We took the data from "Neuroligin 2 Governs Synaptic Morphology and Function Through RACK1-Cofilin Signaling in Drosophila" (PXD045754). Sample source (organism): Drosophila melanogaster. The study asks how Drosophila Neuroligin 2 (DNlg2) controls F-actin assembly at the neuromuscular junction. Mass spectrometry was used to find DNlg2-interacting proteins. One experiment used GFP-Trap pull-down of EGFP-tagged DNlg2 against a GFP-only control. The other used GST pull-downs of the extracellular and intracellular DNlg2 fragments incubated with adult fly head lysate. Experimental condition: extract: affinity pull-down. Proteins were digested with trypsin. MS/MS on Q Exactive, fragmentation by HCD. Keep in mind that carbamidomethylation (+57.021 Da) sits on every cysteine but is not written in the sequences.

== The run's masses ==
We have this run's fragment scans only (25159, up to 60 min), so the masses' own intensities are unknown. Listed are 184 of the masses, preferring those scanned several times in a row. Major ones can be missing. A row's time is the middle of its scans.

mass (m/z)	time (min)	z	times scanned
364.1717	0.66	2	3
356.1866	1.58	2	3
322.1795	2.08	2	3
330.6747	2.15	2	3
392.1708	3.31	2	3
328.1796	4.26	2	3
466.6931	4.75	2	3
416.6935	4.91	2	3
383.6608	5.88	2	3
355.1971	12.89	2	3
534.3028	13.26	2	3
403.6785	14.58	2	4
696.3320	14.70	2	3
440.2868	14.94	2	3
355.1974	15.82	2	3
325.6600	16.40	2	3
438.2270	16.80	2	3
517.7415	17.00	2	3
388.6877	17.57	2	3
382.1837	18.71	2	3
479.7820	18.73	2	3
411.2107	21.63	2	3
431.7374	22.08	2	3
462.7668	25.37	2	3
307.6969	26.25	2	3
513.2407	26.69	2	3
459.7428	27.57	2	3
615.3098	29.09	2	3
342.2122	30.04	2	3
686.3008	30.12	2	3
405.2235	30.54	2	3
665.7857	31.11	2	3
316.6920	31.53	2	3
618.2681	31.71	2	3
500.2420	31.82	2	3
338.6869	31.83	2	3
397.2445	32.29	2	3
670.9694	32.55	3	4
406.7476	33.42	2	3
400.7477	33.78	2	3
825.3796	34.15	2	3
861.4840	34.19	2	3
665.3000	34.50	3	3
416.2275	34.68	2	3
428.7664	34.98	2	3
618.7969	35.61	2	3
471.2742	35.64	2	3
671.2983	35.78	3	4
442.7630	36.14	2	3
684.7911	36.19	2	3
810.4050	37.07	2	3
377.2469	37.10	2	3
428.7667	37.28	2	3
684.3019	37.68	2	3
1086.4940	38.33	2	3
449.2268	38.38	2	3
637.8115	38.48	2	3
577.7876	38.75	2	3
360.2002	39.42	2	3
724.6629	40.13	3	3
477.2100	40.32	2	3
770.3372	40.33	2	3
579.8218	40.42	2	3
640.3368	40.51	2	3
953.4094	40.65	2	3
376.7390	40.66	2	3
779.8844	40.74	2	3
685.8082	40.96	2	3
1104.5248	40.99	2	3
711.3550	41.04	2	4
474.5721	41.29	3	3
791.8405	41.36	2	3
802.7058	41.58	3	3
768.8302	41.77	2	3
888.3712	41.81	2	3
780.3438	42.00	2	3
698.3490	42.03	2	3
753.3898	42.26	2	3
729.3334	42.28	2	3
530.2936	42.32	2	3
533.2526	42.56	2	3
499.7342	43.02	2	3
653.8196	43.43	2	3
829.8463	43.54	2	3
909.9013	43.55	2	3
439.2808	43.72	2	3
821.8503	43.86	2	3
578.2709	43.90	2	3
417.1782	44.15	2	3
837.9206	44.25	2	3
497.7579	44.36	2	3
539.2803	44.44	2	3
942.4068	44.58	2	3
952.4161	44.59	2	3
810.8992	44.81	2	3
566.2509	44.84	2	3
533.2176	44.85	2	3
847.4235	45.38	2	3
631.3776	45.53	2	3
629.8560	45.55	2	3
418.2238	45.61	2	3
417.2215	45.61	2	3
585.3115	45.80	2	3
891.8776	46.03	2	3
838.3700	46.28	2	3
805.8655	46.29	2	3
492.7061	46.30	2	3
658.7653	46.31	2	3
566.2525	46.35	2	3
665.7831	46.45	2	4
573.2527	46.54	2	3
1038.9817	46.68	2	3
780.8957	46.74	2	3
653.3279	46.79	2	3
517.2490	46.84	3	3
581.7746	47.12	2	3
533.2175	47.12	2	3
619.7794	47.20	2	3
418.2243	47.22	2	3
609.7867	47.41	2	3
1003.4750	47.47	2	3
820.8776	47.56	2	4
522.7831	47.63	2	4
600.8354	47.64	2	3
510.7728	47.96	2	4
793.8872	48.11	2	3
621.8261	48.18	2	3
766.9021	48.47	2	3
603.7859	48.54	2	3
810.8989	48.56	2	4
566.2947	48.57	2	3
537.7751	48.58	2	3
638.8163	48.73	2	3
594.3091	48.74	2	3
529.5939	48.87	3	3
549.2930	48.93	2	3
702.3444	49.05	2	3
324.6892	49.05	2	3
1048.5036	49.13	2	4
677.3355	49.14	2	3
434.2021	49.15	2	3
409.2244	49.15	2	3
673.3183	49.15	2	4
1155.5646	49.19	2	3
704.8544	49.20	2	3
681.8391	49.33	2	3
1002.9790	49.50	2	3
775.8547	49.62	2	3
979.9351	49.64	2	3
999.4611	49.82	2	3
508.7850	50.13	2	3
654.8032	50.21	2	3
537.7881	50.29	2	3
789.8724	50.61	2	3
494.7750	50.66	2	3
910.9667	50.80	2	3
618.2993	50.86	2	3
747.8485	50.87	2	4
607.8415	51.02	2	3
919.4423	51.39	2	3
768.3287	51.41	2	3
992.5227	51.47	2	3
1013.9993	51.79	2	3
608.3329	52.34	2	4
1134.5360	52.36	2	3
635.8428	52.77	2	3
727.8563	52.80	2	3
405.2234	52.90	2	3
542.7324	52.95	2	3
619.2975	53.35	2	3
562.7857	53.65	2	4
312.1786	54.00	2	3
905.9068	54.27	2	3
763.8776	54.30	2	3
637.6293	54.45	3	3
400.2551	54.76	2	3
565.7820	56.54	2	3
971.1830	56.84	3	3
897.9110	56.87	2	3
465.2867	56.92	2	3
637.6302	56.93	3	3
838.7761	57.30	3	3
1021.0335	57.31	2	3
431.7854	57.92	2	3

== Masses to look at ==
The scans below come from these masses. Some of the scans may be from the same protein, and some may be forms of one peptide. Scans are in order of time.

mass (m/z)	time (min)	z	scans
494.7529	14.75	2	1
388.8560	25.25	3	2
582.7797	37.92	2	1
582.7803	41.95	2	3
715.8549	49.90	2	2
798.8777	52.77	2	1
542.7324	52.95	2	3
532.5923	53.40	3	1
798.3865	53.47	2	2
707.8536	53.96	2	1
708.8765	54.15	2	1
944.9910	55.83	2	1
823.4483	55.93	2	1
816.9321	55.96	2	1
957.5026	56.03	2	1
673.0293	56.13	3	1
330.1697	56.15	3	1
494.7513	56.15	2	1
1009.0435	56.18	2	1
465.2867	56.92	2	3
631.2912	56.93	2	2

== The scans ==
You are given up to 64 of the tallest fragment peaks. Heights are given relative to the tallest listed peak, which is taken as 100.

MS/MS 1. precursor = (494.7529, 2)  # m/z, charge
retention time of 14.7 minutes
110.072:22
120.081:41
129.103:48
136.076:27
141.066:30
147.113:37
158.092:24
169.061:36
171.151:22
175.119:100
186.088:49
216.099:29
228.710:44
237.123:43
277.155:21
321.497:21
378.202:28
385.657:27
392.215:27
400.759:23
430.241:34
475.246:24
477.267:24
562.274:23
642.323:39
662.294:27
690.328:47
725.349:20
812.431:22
ID: ANIQSHYR (near certain, 99%)
Protein: Neuroligin (Nlg2, Q6NR70)
What each peak is: 175.119 y1; 186.088 b2; 690.328 y5; 169.061 b2-NH3; 136.076 imm(Y); 158.092 a2; 475.246 y3; 562.274 y4; 110.072 imm(H)

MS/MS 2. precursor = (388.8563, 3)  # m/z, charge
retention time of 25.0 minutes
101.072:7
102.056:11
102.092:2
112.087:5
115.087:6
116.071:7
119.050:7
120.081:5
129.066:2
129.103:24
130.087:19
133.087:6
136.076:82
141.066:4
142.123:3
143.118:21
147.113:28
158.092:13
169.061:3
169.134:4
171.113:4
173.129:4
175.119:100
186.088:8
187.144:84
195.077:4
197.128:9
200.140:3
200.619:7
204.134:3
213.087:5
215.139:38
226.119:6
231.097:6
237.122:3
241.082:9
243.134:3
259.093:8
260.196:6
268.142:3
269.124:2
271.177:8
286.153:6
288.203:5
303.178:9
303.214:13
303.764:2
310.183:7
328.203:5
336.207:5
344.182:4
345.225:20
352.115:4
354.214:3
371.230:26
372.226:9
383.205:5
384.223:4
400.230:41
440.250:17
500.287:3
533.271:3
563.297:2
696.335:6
ID: TIEEEYPQR (near certain, 99%)
Protein: Neuroligin (Nlg2, Q6NR70)
What each peak is: 175.119 y1; 187.144 a2; 136.076 imm(Y); 400.230 y3; 215.139 b2; 158.092 y1-NH3; 102.056 imm(E); 241.082 internal-EE-H2O; 303.178 y2; 197.128 b2-H2O; 259.093 internal-EE; 101.072 imm(Q); 200.619 y3(2+); 231.097 internal-EE-CO; 226.119 internal-PQ; 286.153 y2-NH3; 112.087 imm(R-NH3); 383.205 y3-NH3; 344.182 b3; 243.134 internal-IE; 563.297 y4

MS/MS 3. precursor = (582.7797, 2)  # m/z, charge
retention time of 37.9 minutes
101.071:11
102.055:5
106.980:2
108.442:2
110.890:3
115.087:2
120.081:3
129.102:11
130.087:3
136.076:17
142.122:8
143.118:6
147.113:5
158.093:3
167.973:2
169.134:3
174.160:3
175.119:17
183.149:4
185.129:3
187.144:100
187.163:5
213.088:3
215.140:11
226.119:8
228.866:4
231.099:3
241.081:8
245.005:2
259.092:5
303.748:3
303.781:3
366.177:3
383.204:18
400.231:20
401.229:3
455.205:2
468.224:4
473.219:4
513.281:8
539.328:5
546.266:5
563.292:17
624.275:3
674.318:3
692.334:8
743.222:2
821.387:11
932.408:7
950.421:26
The same neutral mass as scan 2, in a different charge state, but 13 min later. Shared peaks include that scan's b2, y1, y3 and y4.
ID: TIEEEYPQR (near certain, 99%)
Protein: Neuroligin (Nlg2, Q6NR70)
What each peak is: 187.144 a2; 950.421 y7; 400.231 y3; 383.204 y3-NH3; 563.292 y4; 175.119 y1; 136.076 imm(Y); 821.387 y6; 215.140 b2; 101.071 imm(Q); 692.334 y5; 226.119 internal-PQ; 241.081 internal-EE-H2O; 932.408 y7-H2O; 102.055 imm(E); 259.092 internal-EE; 546.266 y4-NH3; 473.219 b4; 231.099 internal-EE-CO; 158.093 y1-NH3; 674.318 y5-H2O; 455.205 b4-H2O

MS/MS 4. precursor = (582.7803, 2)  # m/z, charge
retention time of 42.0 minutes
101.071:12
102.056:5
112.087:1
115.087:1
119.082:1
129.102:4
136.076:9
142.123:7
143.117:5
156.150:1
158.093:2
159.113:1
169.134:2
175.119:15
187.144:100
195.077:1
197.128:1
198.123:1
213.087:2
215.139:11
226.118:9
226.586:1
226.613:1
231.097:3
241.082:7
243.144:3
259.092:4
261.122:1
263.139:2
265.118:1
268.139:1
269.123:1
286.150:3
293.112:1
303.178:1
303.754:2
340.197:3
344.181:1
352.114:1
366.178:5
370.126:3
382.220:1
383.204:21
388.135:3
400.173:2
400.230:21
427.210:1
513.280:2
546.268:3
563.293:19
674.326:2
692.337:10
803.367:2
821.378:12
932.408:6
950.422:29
The same neutral mass as scan 2, at another charge, but 17 min later. Recurring here: that scan's b2, b3, y1, y2, y3 and y4.
ID: TIEEEYPQR (near certain, 99%)
Protein: Neuroligin (Nlg2, Q6NR70)
What each peak is: 187.144 a2; 950.422 y7; 400.230 y3; 383.204 y3-NH3; 563.293 y4; 175.119 y1; 101.071 imm(Q); 821.378 y6; 215.139 b2; 692.337 y5; 136.076 imm(Y); 226.118 internal-PQ; 241.082 internal-EE-H2O; 932.408 y7-H2O; 102.056 imm(E); 259.092 internal-EE; 370.126 internal-EEE-H2O; 546.268 y4-NH3; 388.135 internal-EEE; 286.150 y2-NH3; 231.097 internal-EE-CO; 674.326 y5-H2O; 803.367 y6-H2O; 158.093 y1-NH3; 303.178 y2; 198.123 internal-PQ-CO; 382.220 y3-H2O; 112.087 imm(R-NH3); 344.181 b3; 293.112 internal-EY; 197.128 b2-H2O; 261.122 internal-YP; 265.118 internal-EY-CO

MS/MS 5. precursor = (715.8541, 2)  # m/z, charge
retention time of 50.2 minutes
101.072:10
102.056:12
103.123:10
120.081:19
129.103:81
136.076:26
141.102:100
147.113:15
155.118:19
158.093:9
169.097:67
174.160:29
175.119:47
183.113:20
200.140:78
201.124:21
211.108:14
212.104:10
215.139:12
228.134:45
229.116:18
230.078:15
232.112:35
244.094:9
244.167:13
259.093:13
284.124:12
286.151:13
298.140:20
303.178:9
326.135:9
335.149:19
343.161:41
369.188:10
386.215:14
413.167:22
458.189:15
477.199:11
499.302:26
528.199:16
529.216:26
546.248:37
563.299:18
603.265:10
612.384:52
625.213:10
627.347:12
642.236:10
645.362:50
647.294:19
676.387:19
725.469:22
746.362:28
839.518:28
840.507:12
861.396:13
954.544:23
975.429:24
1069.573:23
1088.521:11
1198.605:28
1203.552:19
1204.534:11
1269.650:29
ID: PAEDDNIIIM[+15.9949]QR (near certain, 99%)
Protein: Neuroligin (Nlg2, Q6NR70)
What each peak is: 141.102 a2; 169.097 b2; 612.384 y5-CH4SO; 175.119 y1; 343.161 internal-DNI; 1269.650 y11-CH4SO; 1198.605 y10-CH4SO; 499.302 y4-CH4SO; 954.544 y8-CH4SO; 725.469 y6-CH4SO; 413.167 b4; 298.140 b3; 676.387 y5; 563.299 y4; 528.199 b5; 458.189 internal-DDNI; 386.215 y3-CH4SO; 286.151 y2-NH3; 102.056 imm(E); 642.236 b6; 101.072 imm(Q); 625.213 b6-NH3; 303.178 y2; 158.093 y1-NH3

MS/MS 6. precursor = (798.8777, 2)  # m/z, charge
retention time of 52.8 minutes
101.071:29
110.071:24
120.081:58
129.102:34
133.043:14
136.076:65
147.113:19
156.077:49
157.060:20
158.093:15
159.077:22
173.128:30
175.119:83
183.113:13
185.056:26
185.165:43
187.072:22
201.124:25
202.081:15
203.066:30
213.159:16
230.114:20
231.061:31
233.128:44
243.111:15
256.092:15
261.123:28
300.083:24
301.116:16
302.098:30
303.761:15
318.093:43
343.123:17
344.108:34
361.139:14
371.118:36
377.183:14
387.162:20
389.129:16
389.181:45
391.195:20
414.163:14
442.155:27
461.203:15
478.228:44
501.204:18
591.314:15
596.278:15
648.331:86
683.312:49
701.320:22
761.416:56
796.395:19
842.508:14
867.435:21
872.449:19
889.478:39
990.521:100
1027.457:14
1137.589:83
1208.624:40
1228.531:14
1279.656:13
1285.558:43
ID: SN[+0.9840]DAAFTQLGISSER (very likely, 95%)
Protein: Neuroligin (Nlg2, Q6NR70)
What each peak is: 990.521 y9; 648.331 y6; 175.119 y1; 1137.589 y10; 120.081 imm(F); 761.416 y7; 478.228 y4; 318.093 b3; 1208.624 y11; 889.478 y8; 371.118 b4-H2O; 231.061 internal-N[+0.9840]D; 203.066 b2; 302.098 internal-N[+0.9840]DA; 173.128 internal-IS-CO; 101.071 imm(Q); 442.155 b5-H2O; 185.056 b2-H2O; 201.124 internal-IS; 300.083 b3-H2O; 159.077 internal-DA-CO; 187.072 internal-DA; 391.195 y3; 230.114 internal-TQ; 872.449 y8-NH3; 389.129 b4; 158.093 y1-NH3; 461.203 y4-NH3; 591.314 y5; 377.183 internal-FTQ; 1279.656 y12; 183.113 internal-IS-H2O

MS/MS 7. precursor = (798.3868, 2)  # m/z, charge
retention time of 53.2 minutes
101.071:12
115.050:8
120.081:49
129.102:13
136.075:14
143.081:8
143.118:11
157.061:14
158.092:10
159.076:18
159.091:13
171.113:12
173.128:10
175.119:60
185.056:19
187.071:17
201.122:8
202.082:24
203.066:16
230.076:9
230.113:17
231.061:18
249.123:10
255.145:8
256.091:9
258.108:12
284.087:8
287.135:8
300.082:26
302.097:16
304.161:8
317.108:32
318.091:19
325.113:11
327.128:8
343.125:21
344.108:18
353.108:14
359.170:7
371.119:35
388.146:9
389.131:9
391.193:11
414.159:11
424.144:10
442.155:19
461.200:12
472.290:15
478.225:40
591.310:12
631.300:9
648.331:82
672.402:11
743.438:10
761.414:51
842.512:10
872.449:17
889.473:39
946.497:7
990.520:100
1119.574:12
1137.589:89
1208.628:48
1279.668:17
Against scan 6, this peptide measures about 0.98 Da lighter. The peaks in common include scan 6's y5, y6, y7, y8, y9, y10, y11 and y12. Moved by the same mass: that scan's b2 to 202.082, b3 to 317.108, b4 to 388.146.
ID: SNDAAFTQLGISSER (near certain, 99%)
Protein: Neuroligin (Nlg2, Q6NR70)
What each peak is: 990.520 y9; 1137.589 y10; 648.331 y6; 175.119 y1; 761.414 y7; 120.081 imm(F); 1208.628 y11; 478.225 y4; 889.473 y8; 371.119 b4-NH3; 317.108 b3; 300.082 b3-NH3; 202.082 b2; 185.056 b2-NH3; 442.155 b5-NH3; 159.076 internal-DA-CO; 1279.668 y12; 230.113 internal-TQ; 872.449 y8-NH3; 187.071 internal-DA; 101.071 imm(Q); 1119.574 y10-H2O; 258.108 internal-DAA; 461.200 y4-NH3; 171.113 internal-LG; 591.310 y5; 391.193 y3; 143.118 internal-LG-CO; 249.123 internal-FT; 173.128 internal-IS-CO; 158.092 y1-NH3; 388.146 b4; 631.300 y6-NH3; 230.076 internal-ND; 201.122 internal-IS; 287.135 y2-NH3; 143.081 internal-AA; 304.161 y2

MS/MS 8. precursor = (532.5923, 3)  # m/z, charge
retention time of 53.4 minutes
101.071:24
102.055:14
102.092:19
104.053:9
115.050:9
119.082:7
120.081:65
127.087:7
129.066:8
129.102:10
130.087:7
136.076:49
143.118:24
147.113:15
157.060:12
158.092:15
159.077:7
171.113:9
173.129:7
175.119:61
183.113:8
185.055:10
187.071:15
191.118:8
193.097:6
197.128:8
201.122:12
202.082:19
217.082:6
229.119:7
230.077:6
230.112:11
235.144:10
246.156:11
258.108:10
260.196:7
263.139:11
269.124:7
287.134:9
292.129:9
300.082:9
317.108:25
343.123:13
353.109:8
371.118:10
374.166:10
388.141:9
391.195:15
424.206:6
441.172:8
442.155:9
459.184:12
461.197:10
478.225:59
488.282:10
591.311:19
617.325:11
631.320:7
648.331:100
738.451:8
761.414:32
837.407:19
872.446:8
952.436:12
The same neutral mass as scan 7, at another charge and at about the same time. Recurring here: scan 7's b2, b3, y1, y3, y4, y5, y6 and y7.
ID: SNDAAFTQLGISSER (near certain, 99%)
Protein: Neuroligin (Nlg2, Q6NR70)
What each peak is: 648.331 y6; 120.081 imm(F); 175.119 y1; 478.225 y4; 761.414 y7; 317.108 b3; 143.118 internal-LG-CO; 101.071 imm(Q); 202.082 b2; 591.311 y5; 391.195 y3; 158.092 y1-NH3; 187.071 internal-DA; 102.055 imm(E); 459.184 b5; 201.122 internal-IS; 230.112 internal-TQ; 371.118 b4-NH3; 258.108 internal-DAA; 461.197 y4-NH3; 185.055 b2-NH3; 374.166 y3-NH3; 442.155 b5-NH3; 300.082 b3-NH3; 171.113 internal-LG; 287.134 y2-NH3; 183.113 internal-IS-H2O; 441.172 b5-H2O; 872.446 y8-NH3; 159.077 internal-DA-CO; 173.129 internal-IS-CO; 217.082 internal-SE; 230.077 internal-ND

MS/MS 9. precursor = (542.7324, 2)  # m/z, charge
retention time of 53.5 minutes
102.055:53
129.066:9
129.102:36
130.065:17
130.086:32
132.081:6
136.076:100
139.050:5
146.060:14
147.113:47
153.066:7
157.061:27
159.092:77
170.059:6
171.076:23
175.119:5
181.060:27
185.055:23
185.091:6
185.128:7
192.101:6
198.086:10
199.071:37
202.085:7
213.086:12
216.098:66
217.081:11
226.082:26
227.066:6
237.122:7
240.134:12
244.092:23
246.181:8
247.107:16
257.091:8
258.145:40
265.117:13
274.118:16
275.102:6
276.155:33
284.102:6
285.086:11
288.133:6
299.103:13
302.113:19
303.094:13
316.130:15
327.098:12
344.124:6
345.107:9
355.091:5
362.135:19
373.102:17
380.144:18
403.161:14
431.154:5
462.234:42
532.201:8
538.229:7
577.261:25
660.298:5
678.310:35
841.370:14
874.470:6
ID: NEYTDWEK (near certain, 99%)
Protein: Neuroligin (Nlg2, Q6NR70)
What each peak is: 136.076 imm(Y); 159.092 imm(W); 216.098 a2; 102.055 imm(E); 147.113 y1; 462.234 y3; 258.145 y2-H2O; 199.071 internal-TD-H2O; 129.102 y1-H2O; 678.310 y5; 276.155 y2; 130.086 y1-NH3; 226.082 b2-H2O; 577.261 y4; 244.092 b2; 362.135 internal-YTD-H2O; 302.113 internal-DW; 380.144 internal-YTD; 247.107 internal-YT-H2O; 274.118 internal-DW-CO; 316.130 internal-WE; 841.370 y6; 403.161 internal-TDW; 265.117 internal-YT; 217.081 internal-TD; 532.201 internal-TDWE; 237.122 internal-YT-CO; 288.133 internal-WE-CO; 227.066 b2-NH3; 431.154 internal-DWE; 660.298 y5-H2O

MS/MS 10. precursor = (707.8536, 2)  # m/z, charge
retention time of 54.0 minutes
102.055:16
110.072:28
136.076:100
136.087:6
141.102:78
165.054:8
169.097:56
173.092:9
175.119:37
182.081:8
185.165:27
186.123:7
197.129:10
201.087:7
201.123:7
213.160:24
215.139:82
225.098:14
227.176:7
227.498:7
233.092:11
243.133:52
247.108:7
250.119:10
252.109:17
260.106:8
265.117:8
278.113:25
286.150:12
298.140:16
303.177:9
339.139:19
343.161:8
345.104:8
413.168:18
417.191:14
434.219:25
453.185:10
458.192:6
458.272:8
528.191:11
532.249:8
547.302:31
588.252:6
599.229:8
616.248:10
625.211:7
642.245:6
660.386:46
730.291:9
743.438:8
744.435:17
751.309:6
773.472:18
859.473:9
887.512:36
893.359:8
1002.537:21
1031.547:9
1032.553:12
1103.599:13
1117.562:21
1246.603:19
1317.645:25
Against scan 5, the neutral mass is about 16.00 Da lighter. Recurring here: that scan's b2, b3, b4, b5, y1 and y2. Shifted by that mass: that scan's y4 to 547.302, y5 to 660.386.
ID: PAEDDNIIIMQR (near certain, 99%)
Protein: Neuroligin (Nlg2, Q6NR70)
What each peak is: 141.102 a2; 169.097 b2; 660.386 y5; 175.119 y1; 887.512 y7; 547.302 y4; 1317.645 y11; 434.219 y3; 1002.537 y8; 1117.562 y9; 1246.603 y10; 413.168 b4; 773.472 y6; 102.055 imm(E); 298.140 b3; 417.191 y3-NH3; 286.150 y2-NH3; 528.191 b5; 303.177 y2; 173.092 internal-AE-CO; 343.161 internal-DNI; 260.106 internal-MQ; 345.104 internal-DDN; 201.087 internal-AE; 625.211 b6-NH3; 227.176 internal-II

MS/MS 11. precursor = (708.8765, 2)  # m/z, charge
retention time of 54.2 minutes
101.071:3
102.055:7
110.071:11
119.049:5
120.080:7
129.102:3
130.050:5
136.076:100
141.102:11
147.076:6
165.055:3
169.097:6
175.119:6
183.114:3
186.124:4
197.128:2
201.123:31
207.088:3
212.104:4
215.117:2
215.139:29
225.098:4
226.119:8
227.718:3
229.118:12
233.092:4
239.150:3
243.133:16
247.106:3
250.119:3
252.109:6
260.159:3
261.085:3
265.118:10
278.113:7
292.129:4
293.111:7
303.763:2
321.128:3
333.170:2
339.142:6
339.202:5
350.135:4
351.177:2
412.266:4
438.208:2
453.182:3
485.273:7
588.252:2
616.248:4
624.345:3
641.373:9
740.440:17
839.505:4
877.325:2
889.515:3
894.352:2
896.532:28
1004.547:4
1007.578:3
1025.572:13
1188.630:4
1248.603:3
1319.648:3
ID: DLYEGVVRPQLQ (near certain, 99%)
Protein: Neuroligin (Nlg2, Q6NR70)
What each peak is: 136.076 imm(Y); 201.123 a2; 896.532 y8; 740.440 y6; 243.133 y2-NH3; 1025.572 y9; 229.118 b2; 265.118 internal-YE-CO; 641.373 y5; 226.119 internal-PQ; 102.055 imm(E); 293.111 internal-YE; 485.273 y4; 147.076 y1; 339.202 internal-PQL; 130.050 y1-NH3; 1188.630 y10; 412.266 internal-GVVR; 350.135 internal-YEG; 839.505 y7; 624.345 y5-NH3; 260.159 y2; 1007.578 y9-H2O; 101.071 imm(Q)

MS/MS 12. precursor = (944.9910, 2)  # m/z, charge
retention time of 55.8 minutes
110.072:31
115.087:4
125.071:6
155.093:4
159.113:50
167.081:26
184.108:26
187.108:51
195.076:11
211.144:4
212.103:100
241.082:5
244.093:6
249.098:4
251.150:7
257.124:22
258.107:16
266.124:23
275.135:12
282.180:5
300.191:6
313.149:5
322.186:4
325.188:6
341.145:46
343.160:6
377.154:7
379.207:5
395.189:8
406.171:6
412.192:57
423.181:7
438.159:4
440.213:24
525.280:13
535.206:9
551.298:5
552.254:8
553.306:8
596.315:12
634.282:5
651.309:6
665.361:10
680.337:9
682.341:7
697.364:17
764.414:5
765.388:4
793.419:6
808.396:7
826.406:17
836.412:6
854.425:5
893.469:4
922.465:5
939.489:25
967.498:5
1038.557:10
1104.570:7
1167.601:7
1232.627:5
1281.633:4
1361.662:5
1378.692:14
ID: SVLPNPNEVLETALHQQ (near certain, 99%)
Protein: Neuroligin (Nlg2, Q6NR70)
What each peak is: 212.103 internal-PN; 412.192 y3; 187.108 b2; 159.113 a2; 341.145 internal-PNE; 110.072 imm(H); 184.108 internal-PN-CO; 939.489 y8; 440.213 internal-PNEV; 266.124 internal-HQ; 257.124 y2-H2O; 697.364 y6; 826.406 y7; 258.107 y2-NH3; 1378.692 y12; 525.280 y4; 275.135 y2; 596.315 y5; 1038.557 y9; 680.337 y6-NH3; 808.396 y7-H2O; 1167.601 y10; 251.150 internal-LH; 682.341 internal-PNEVLE; 651.309 internal-PNPNEV; 244.093 internal-NE; 300.191 b3; 343.160 internal-NEV; 325.188 internal-LPN; 379.207 internal-LHQ; 922.465 y8-NH3; 282.180 b3-H2O; 1361.662 y12-NH3; 1281.633 y11; 211.144 internal-LP; 322.186 internal-ALH

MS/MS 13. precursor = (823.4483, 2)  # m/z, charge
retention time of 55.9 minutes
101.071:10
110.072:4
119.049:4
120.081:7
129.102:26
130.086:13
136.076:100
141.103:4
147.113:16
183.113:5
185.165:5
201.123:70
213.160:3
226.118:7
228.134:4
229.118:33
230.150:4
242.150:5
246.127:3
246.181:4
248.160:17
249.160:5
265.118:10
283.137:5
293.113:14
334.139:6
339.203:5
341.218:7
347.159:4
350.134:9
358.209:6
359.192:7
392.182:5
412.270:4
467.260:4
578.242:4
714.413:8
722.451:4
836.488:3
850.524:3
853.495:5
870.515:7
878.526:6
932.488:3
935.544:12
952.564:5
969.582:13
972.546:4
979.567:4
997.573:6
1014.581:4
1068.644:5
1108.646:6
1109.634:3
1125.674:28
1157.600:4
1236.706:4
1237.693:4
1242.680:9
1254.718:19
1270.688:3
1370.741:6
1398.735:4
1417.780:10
Against scan 11, this peptide measures about 229.14 Da heavier. Recurring here: that scan's b2. Moved by the same mass: that scan's y4 to 714.413 (y6 here), y5 to 870.515 (y7 here), y6 to 969.582 (y8 here), y7 to 1068.644 (y9 here), y8 to 1125.674 (y10 here).
ID: DLYEGVVRPQLQTK (near certain, 99%)
Protein: Neuroligin (Nlg2, Q6NR70)
What each peak is: 136.076 imm(Y); 201.123 a2; 229.118 b2; 1125.674 y10; 129.102 y1-H2O; 1254.718 y11; 248.160 y2; 147.113 y1; 293.113 internal-YE; 130.086 y1-NH3; 969.582 y8; 265.118 internal-YE-CO; 1417.780 y12; 101.071 imm(Q); 1242.680 a11; 350.134 internal-YEG; 714.413 y6; 870.515 y7; 359.192 y3-NH3; 226.118 internal-PQ; 358.209 y3-H2O; 1108.646 y10-NH3; 1370.741 a12; 339.203 internal-PQL; 853.495 y7-NH3; 392.182 b3; 1068.644 y9; 952.564 y8-NH3; 242.150 internal-QL; 230.150 y2-H2O; 1237.693 y11-NH3; 467.260 internal-PQLQ; 578.242 b5; 1236.706 y11-H2O; 1398.735 b12; 412.270 internal-GVVR; 1157.600 b10; 932.488 b8; 1270.688 b11

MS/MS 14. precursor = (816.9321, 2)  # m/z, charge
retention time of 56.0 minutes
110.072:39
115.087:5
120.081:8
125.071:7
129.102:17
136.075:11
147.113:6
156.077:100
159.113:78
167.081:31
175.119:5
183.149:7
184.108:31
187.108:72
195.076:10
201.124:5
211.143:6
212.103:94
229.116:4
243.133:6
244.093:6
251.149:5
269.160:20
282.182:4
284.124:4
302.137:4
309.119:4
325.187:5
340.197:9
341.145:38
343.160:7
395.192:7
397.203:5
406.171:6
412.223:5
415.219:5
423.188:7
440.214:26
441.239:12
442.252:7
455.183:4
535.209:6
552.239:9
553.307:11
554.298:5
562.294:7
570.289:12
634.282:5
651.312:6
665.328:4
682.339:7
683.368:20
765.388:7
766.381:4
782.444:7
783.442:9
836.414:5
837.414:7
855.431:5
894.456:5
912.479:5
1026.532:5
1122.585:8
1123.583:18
Against scan 12, this peptide measures about 256.12 Da lighter. The peaks in common include scan 12's b2. Shifted by that mass: scan 12's y3 to 156.077 (y1 here), y4 to 269.160 (y2 here), y5 to 340.197 (y3 here), y7 to 570.289 (y5 here), y8 to 683.368 (y6 here).
ID: SVLPNPNEVLETALH (near certain, 99%)
Protein: Neuroligin (Nlg2, Q6NR70)
What each peak is: 156.077 y1; 212.103 internal-PN; 159.113 a2; 187.108 b2; 110.072 imm(H); 341.145 internal-PNE; 184.108 internal-PN-CO; 440.214 internal-PNEV; 683.368 y6; 269.160 y2; 570.289 y5; 340.197 y3; 552.239 internal-PNPNE; 1122.585 y10; 682.339 internal-PNEVLE; 183.149 internal-LP-CO; 782.444 y7; 343.160 internal-NEV; 651.312 internal-PNPNEV; 243.133 internal-LE; 244.093 internal-NE; 211.143 internal-LP; 415.219 internal-LETA; 201.124 internal-EV-CO; 251.149 y2-H2O; 325.187 internal-LPN; 229.116 internal-EV; 282.182 b3-H2O; 284.124 internal-ETA-H2O; 302.137 internal-ETA

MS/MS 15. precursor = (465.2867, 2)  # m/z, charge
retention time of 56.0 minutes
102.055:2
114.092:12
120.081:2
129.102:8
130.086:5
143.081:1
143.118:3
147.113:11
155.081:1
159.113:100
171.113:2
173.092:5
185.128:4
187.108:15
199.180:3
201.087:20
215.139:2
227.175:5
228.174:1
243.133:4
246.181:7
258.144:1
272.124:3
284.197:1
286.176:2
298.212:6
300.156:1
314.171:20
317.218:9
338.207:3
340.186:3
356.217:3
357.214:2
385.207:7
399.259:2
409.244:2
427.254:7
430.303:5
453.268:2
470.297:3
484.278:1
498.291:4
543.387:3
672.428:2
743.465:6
ID: SVAELLAVK (near certain, 99%)
Protein: Neuroligin (Nlg2, Q6NR70)
What each peak is: 159.113 a2; 314.171 internal-AEL; 201.087 internal-AE; 187.108 b2; 147.113 y1; 317.218 y3; 129.102 y1-H2O; 246.181 y2; 427.254 internal-AELL; 298.212 internal-LLA; 743.465 y7; 227.175 internal-LL; 430.303 y4; 173.092 internal-AE-CO; 130.086 y1-NH3; 243.133 internal-EL; 185.128 internal-LA; 543.387 y5; 143.118 internal-VA-CO; 338.207 internal-ELL-H2O; 356.217 internal-ELL; 199.180 internal-LL-CO; 102.055 imm(E); 215.139 internal-EL-CO; 171.113 internal-VA; 672.428 y6; 258.144 b3; 300.156 internal-VAE; 284.197 internal-LAV

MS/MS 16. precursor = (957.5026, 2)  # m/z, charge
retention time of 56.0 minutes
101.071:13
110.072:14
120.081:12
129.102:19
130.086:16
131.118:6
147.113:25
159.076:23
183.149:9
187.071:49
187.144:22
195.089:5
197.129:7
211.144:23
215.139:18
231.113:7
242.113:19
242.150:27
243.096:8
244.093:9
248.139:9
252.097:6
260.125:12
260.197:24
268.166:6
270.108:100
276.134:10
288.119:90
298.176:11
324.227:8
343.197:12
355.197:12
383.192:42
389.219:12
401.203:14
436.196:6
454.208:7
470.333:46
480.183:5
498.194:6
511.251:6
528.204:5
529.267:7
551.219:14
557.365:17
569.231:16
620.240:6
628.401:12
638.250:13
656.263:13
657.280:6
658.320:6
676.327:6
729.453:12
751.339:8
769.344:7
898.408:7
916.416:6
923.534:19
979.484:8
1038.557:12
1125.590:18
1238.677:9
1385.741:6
ID: DATLQFLSDGHTASPLIK (near certain, 99%)
Protein: Neuroligin (Nlg2, Q6NR70)
What each peak is: 270.108 b3-H2O; 288.119 b3; 187.071 b2; 470.333 y4; 383.192 b4-H2O; 242.150 internal-LQ; 147.113 y1; 260.197 y2; 159.076 a2; 211.144 internal-PL; 187.144 internal-TL-CO; 923.534 y9; 129.102 y1-H2O; 215.139 internal-TL; 1125.590 y11; 557.365 y5; 130.086 y1-NH3; 110.072 imm(H); 401.203 b4; 101.071 imm(Q); 260.125 a3; 120.081 imm(F); 343.197 internal-TLQ; 729.453 y7; 389.219 internal-LQF; 628.401 y6; 1038.557 y10; 298.176 internal-SPL; 276.134 internal-QF; 248.139 internal-QF-CO; 183.149 internal-PL-CO; 1238.677 y12; 324.227 internal-PLI; 197.129 internal-TL-H2O; 676.327 b6; 1385.741 y13; 658.320 b6-H2O; 511.251 b5-H2O; 195.089 internal-GH

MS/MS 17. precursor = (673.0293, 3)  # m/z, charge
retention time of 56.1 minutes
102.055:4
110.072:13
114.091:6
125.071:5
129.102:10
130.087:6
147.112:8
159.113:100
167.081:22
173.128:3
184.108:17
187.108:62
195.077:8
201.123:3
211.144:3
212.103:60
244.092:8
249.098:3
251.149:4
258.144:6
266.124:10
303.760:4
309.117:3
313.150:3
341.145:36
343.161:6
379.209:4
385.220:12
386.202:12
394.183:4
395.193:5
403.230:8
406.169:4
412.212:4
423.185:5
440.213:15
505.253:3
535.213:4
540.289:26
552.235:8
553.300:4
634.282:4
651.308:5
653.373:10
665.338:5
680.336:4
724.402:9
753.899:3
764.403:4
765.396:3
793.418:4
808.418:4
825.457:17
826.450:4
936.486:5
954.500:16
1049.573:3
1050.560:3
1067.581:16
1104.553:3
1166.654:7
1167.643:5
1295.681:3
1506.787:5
Relative to scan 12, this peptide measures about 128.10 Da heavier. The peaks in common include that scan's b2. Shifted by that mass: scan 12's y2 to 403.230 (y3 here), y3 to 540.289 (y4 here), y4 to 653.373 (y5 here), y5 to 724.402 (y6 here), y6 to 825.457 (y7 here).
ID: SVLPNPNEVLETALHQQK (near certain, 99%)
Protein: Neuroligin (Nlg2, Q6NR70)
What each peak is: 159.113 a2; 187.108 b2; 212.103 internal-PN; 341.145 internal-PNE; 540.289 y4; 184.108 internal-PN-CO; 825.457 y7; 1067.581 y9; 954.500 y8; 440.213 internal-PNEV; 110.072 imm(H); 386.202 y3-NH3; 385.220 y3-H2O; 266.124 internal-HQ; 653.373 y5; 129.102 y1-H2O; 724.402 y6; 147.112 y1; 403.230 y3; 244.092 internal-NE; 1166.654 y10; 343.161 internal-NEV; 258.144 y2-NH3; 130.087 y1-NH3; 936.486 y8-H2O; 651.308 internal-PNPNEV; 1506.787 y13; 102.055 imm(E); 553.300 internal-PNEVL; 251.149 internal-LH; 379.209 internal-LHQ; 394.183 internal-HQQ; 211.144 internal-LP; 753.899 y13(2+); 1050.560 y9-NH3; 1049.573 y9-H2O

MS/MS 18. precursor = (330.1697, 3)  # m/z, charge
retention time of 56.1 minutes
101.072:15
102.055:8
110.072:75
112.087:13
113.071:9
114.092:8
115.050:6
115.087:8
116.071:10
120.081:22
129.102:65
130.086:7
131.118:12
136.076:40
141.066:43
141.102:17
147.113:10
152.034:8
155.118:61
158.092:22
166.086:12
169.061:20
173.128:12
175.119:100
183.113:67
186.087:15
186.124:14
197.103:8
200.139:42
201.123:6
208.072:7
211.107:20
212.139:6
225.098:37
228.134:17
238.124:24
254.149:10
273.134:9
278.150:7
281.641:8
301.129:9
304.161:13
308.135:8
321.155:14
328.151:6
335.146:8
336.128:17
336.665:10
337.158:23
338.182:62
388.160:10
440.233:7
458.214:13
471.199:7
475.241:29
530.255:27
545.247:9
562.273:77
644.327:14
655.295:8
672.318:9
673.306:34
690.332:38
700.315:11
Same neutral mass as scan 1, in a different charge state, but 41 min later. Shared peaks include that scan's b2, y1, y3, y4 and y5.
ID: ANIQSHYR (near certain, 99%)
Protein: Neuroligin (Nlg2, Q6NR70)
What each peak is: 175.119 y1; 562.273 y4; 110.072 imm(H); 338.182 y2; 200.139 internal-NI-CO; 136.076 imm(Y); 690.332 y5; 225.098 internal-SH; 673.306 y5-NH3; 475.241 y3; 238.124 y3(2+); 337.158 y5-NH3(2+); 158.092 a2; 169.061 b2-NH3; 228.134 internal-NI; 101.072 imm(Q); 186.087 b2; 321.155 y2-NH3; 112.087 imm(R-NH3); 458.214 y3-NH3; 336.665 y5-H2O(2+); 388.160 internal-SHY; 545.247 y4-NH3; 273.134 internal-HY-CO; 301.129 internal-HY; 672.318 y5-H2O; 197.103 internal-SH-CO; 281.641 y4(2+)

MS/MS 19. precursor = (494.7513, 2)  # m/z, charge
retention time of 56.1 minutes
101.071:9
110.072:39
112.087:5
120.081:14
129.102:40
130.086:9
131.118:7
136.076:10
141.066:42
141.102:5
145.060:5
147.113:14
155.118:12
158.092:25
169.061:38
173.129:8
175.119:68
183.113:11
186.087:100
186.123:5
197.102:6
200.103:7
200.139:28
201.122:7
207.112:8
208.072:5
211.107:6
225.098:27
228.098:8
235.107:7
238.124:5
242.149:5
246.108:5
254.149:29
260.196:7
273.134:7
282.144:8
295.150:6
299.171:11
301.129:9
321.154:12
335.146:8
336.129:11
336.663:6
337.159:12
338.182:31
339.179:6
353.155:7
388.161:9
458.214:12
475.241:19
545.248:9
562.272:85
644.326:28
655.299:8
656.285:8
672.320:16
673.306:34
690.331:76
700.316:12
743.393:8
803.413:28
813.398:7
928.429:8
The same neutral mass as scan 18, in a different charge state and at about the same time. The peaks in common include that scan's b2, y1, y2, y3, y4 and y5.
ID: ANIQSHYR (near certain, 99%)
Protein: Neuroligin (Nlg2, Q6NR70)
What each peak is: 186.087 b2; 562.272 y4; 690.331 y5; 175.119 y1; 110.072 imm(H); 169.061 b2-NH3; 673.306 y5-NH3; 338.182 y2; 803.413 y6; 225.098 internal-SH; 158.092 a2; 475.241 y3; 672.320 y5-H2O; 321.154 y2-NH3; 458.214 y3-NH3; 337.159 y5-NH3(2+); 299.171 b3; 136.076 imm(Y); 101.071 imm(Q); 301.129 internal-HY; 545.248 y4-NH3; 388.161 internal-SHY; 282.144 b3-NH3; 335.146 internal-QSH-H2O; 273.134 internal-HY-CO; 353.155 internal-QSH; 336.663 y5-H2O(2+); 197.102 internal-SH-CO; 112.087 imm(R-NH3); 242.149 internal-IQ

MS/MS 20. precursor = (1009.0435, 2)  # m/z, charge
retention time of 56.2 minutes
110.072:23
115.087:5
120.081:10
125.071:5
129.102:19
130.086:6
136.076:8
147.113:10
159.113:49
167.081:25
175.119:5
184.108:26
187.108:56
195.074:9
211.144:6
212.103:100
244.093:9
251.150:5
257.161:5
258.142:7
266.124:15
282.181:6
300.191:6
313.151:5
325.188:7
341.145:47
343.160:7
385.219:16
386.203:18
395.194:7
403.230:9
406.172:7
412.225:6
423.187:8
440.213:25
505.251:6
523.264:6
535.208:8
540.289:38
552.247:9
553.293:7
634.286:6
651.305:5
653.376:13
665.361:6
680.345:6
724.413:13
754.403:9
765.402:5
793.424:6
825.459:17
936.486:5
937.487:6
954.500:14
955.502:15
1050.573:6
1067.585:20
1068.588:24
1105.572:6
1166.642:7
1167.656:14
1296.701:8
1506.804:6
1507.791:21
The same neutral mass as scan 17, at another charge and at about the same time. Shared peaks include scan 17's y3, y4, y5, y6, y7, y8, y9 and y13.
ID: SVLPNPNEVLETALHQQK (near certain, 99%)
Protein: Neuroligin (Nlg2, Q6NR70)
What each peak is: 187.108 b2; 159.113 a2; 341.145 internal-PNE; 540.289 y4; 440.213 internal-PNEV; 1068.588 y9 isotope; 110.072 imm(H); 1067.585 y9; 129.102 y1-H2O; 386.203 y3-NH3; 825.459 y7; 385.219 y3-H2O; 955.502 y8 isotope; 954.500 y8; 653.376 y5; 724.413 y6; 147.113 y1; 403.230 y3; 258.142 y2-NH3; 343.160 internal-NEV; 325.188 internal-LPN; 300.191 b3; 1506.804 y13; 282.181 b3-H2O; 937.487 y8-H2O isotope; 130.086 y1-NH3; 523.264 y4-NH3; 257.161 y2-H2O; 651.305 internal-PNPNEV; 936.486 y8-H2O

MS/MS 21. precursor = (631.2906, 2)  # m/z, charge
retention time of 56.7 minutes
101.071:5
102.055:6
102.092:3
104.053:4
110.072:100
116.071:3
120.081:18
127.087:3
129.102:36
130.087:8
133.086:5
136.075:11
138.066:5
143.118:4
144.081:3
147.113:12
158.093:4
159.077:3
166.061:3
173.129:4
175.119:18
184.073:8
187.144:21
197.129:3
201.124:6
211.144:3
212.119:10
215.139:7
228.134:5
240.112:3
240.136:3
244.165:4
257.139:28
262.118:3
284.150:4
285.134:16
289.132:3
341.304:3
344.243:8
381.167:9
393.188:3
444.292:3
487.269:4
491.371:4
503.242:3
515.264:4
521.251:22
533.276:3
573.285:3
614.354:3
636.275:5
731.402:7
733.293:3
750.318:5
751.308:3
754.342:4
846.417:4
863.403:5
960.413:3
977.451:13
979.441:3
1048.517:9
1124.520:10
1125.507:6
ID: HFNINDQSMR (near certain, 99%)
Protein: Neuroligin (Nlg2, Q6NR70)
What each peak is: 110.072 imm(H); 257.139 a2; 521.251 y4; 120.081 imm(F); 175.119 y1; 285.134 b2; 977.451 y8; 1124.520 y9; 381.167 b3-H2O; 863.403 y7; 750.318 y6; 636.275 y5; 228.134 internal-NI; 101.071 imm(Q); 104.053 imm(M); 158.093 y1-NH3; 262.118 internal-FN; 289.132 y2-NH3; 503.242 y4-H2O; 960.413 y8-NH3; 733.293 y6-NH3; 393.188 y3

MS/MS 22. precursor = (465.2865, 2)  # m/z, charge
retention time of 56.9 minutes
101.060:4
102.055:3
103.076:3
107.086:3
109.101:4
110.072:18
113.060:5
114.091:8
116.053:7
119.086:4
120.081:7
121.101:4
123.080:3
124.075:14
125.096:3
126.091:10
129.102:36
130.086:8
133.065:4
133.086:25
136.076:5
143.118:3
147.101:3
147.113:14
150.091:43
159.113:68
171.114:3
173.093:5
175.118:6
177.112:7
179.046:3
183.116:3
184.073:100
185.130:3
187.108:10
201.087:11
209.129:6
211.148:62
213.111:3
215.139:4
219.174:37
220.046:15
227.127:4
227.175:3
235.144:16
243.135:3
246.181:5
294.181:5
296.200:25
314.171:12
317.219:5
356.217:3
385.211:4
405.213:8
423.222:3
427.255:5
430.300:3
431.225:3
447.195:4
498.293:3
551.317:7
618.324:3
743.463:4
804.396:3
Same precursor as scan 15. Shared peaks include scan 15's b2, y1, y2, y3, y4 and y7.
ID: SVAELLAVK (near certain, 99%)
Protein: Neuroligin (Nlg2, Q6NR70)
What each peak is: 159.113 a2; 129.102 y1-H2O; 147.113 y1; 187.108 b2; 130.086 y1-NH3; 317.219 y3; 246.181 y2; 743.463 y7; 102.055 imm(E); 430.300 y4

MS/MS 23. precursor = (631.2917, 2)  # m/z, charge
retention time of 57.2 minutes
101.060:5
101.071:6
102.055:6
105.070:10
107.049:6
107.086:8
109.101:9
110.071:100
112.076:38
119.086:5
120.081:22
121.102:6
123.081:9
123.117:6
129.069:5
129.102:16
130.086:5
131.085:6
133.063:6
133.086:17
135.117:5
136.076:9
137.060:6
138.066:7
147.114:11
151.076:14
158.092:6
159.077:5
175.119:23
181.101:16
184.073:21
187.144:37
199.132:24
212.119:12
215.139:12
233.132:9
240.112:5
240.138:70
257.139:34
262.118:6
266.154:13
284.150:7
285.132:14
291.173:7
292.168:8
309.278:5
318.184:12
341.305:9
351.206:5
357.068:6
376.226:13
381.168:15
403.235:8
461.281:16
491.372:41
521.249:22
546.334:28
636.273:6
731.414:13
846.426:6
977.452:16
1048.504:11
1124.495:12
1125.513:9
The same precursor as scan 21. Shared peaks include that scan's b2, y1, y4, y5, y8 and y9.
ID: HFNINDQSMR (near certain, 99%)
Protein: Neuroligin (Nlg2, Q6NR70)
What each peak is: 110.071 imm(H); 257.139 a2; 175.119 y1; 120.081 imm(F); 521.249 y4; 977.452 y8; 381.168 b3-H2O; 285.132 b2; 1124.495 y9; 636.273 y5; 101.071 imm(Q); 158.092 y1-NH3

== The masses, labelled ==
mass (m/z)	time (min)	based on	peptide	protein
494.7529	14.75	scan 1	ANIQSHYR	Nlg2
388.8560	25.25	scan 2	TIEEEYPQR	Nlg2
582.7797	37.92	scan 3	TIEEEYPQR	Nlg2
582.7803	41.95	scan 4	TIEEEYPQR	Nlg2
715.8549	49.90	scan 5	PAEDDNIIIM[+15.9949]QR	Nlg2
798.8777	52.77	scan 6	SN[+0.9840]DAAFTQLGISSER	Nlg2
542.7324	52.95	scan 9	NEYTDWEK	Nlg2
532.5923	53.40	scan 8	SNDAAFTQLGISSER	Nlg2
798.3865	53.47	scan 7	SNDAAFTQLGISSER	Nlg2
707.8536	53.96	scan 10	PAEDDNIIIMQR	Nlg2
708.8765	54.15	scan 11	DLYEGVVRPQLQ	Nlg2
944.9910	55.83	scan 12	SVLPNPNEVLETALHQQ	Nlg2
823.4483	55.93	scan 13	DLYEGVVRPQLQTK	Nlg2
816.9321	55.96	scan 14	SVLPNPNEVLETALH	Nlg2
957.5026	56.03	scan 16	DATLQFLSDGHTASPLIK	Nlg2
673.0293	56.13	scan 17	SVLPNPNEVLETALHQQK	Nlg2
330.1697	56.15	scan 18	ANIQSHYR	Nlg2
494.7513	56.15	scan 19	ANIQSHYR	Nlg2
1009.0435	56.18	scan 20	SVLPNPNEVLETALHQQK	Nlg2
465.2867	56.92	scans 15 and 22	SVAELLAVK	Nlg2
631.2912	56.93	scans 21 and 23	HFNINDQSMR	Nlg2

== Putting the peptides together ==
- Scans 1, 2, 3, 4, 5, 6, 7, 8, 9, 10, 11, 12, 13, 14, 15, 16, 17, 18, 19, 20, 21, 22 and 23: 13 peptides of Neuroligin (Nlg2, Q6NR70). These scans cover residues 469-477, 582-589, 599-616, 637-645, 701-718, 760-774, 804-811, 828-837 and 849-874 of its 1248 residues.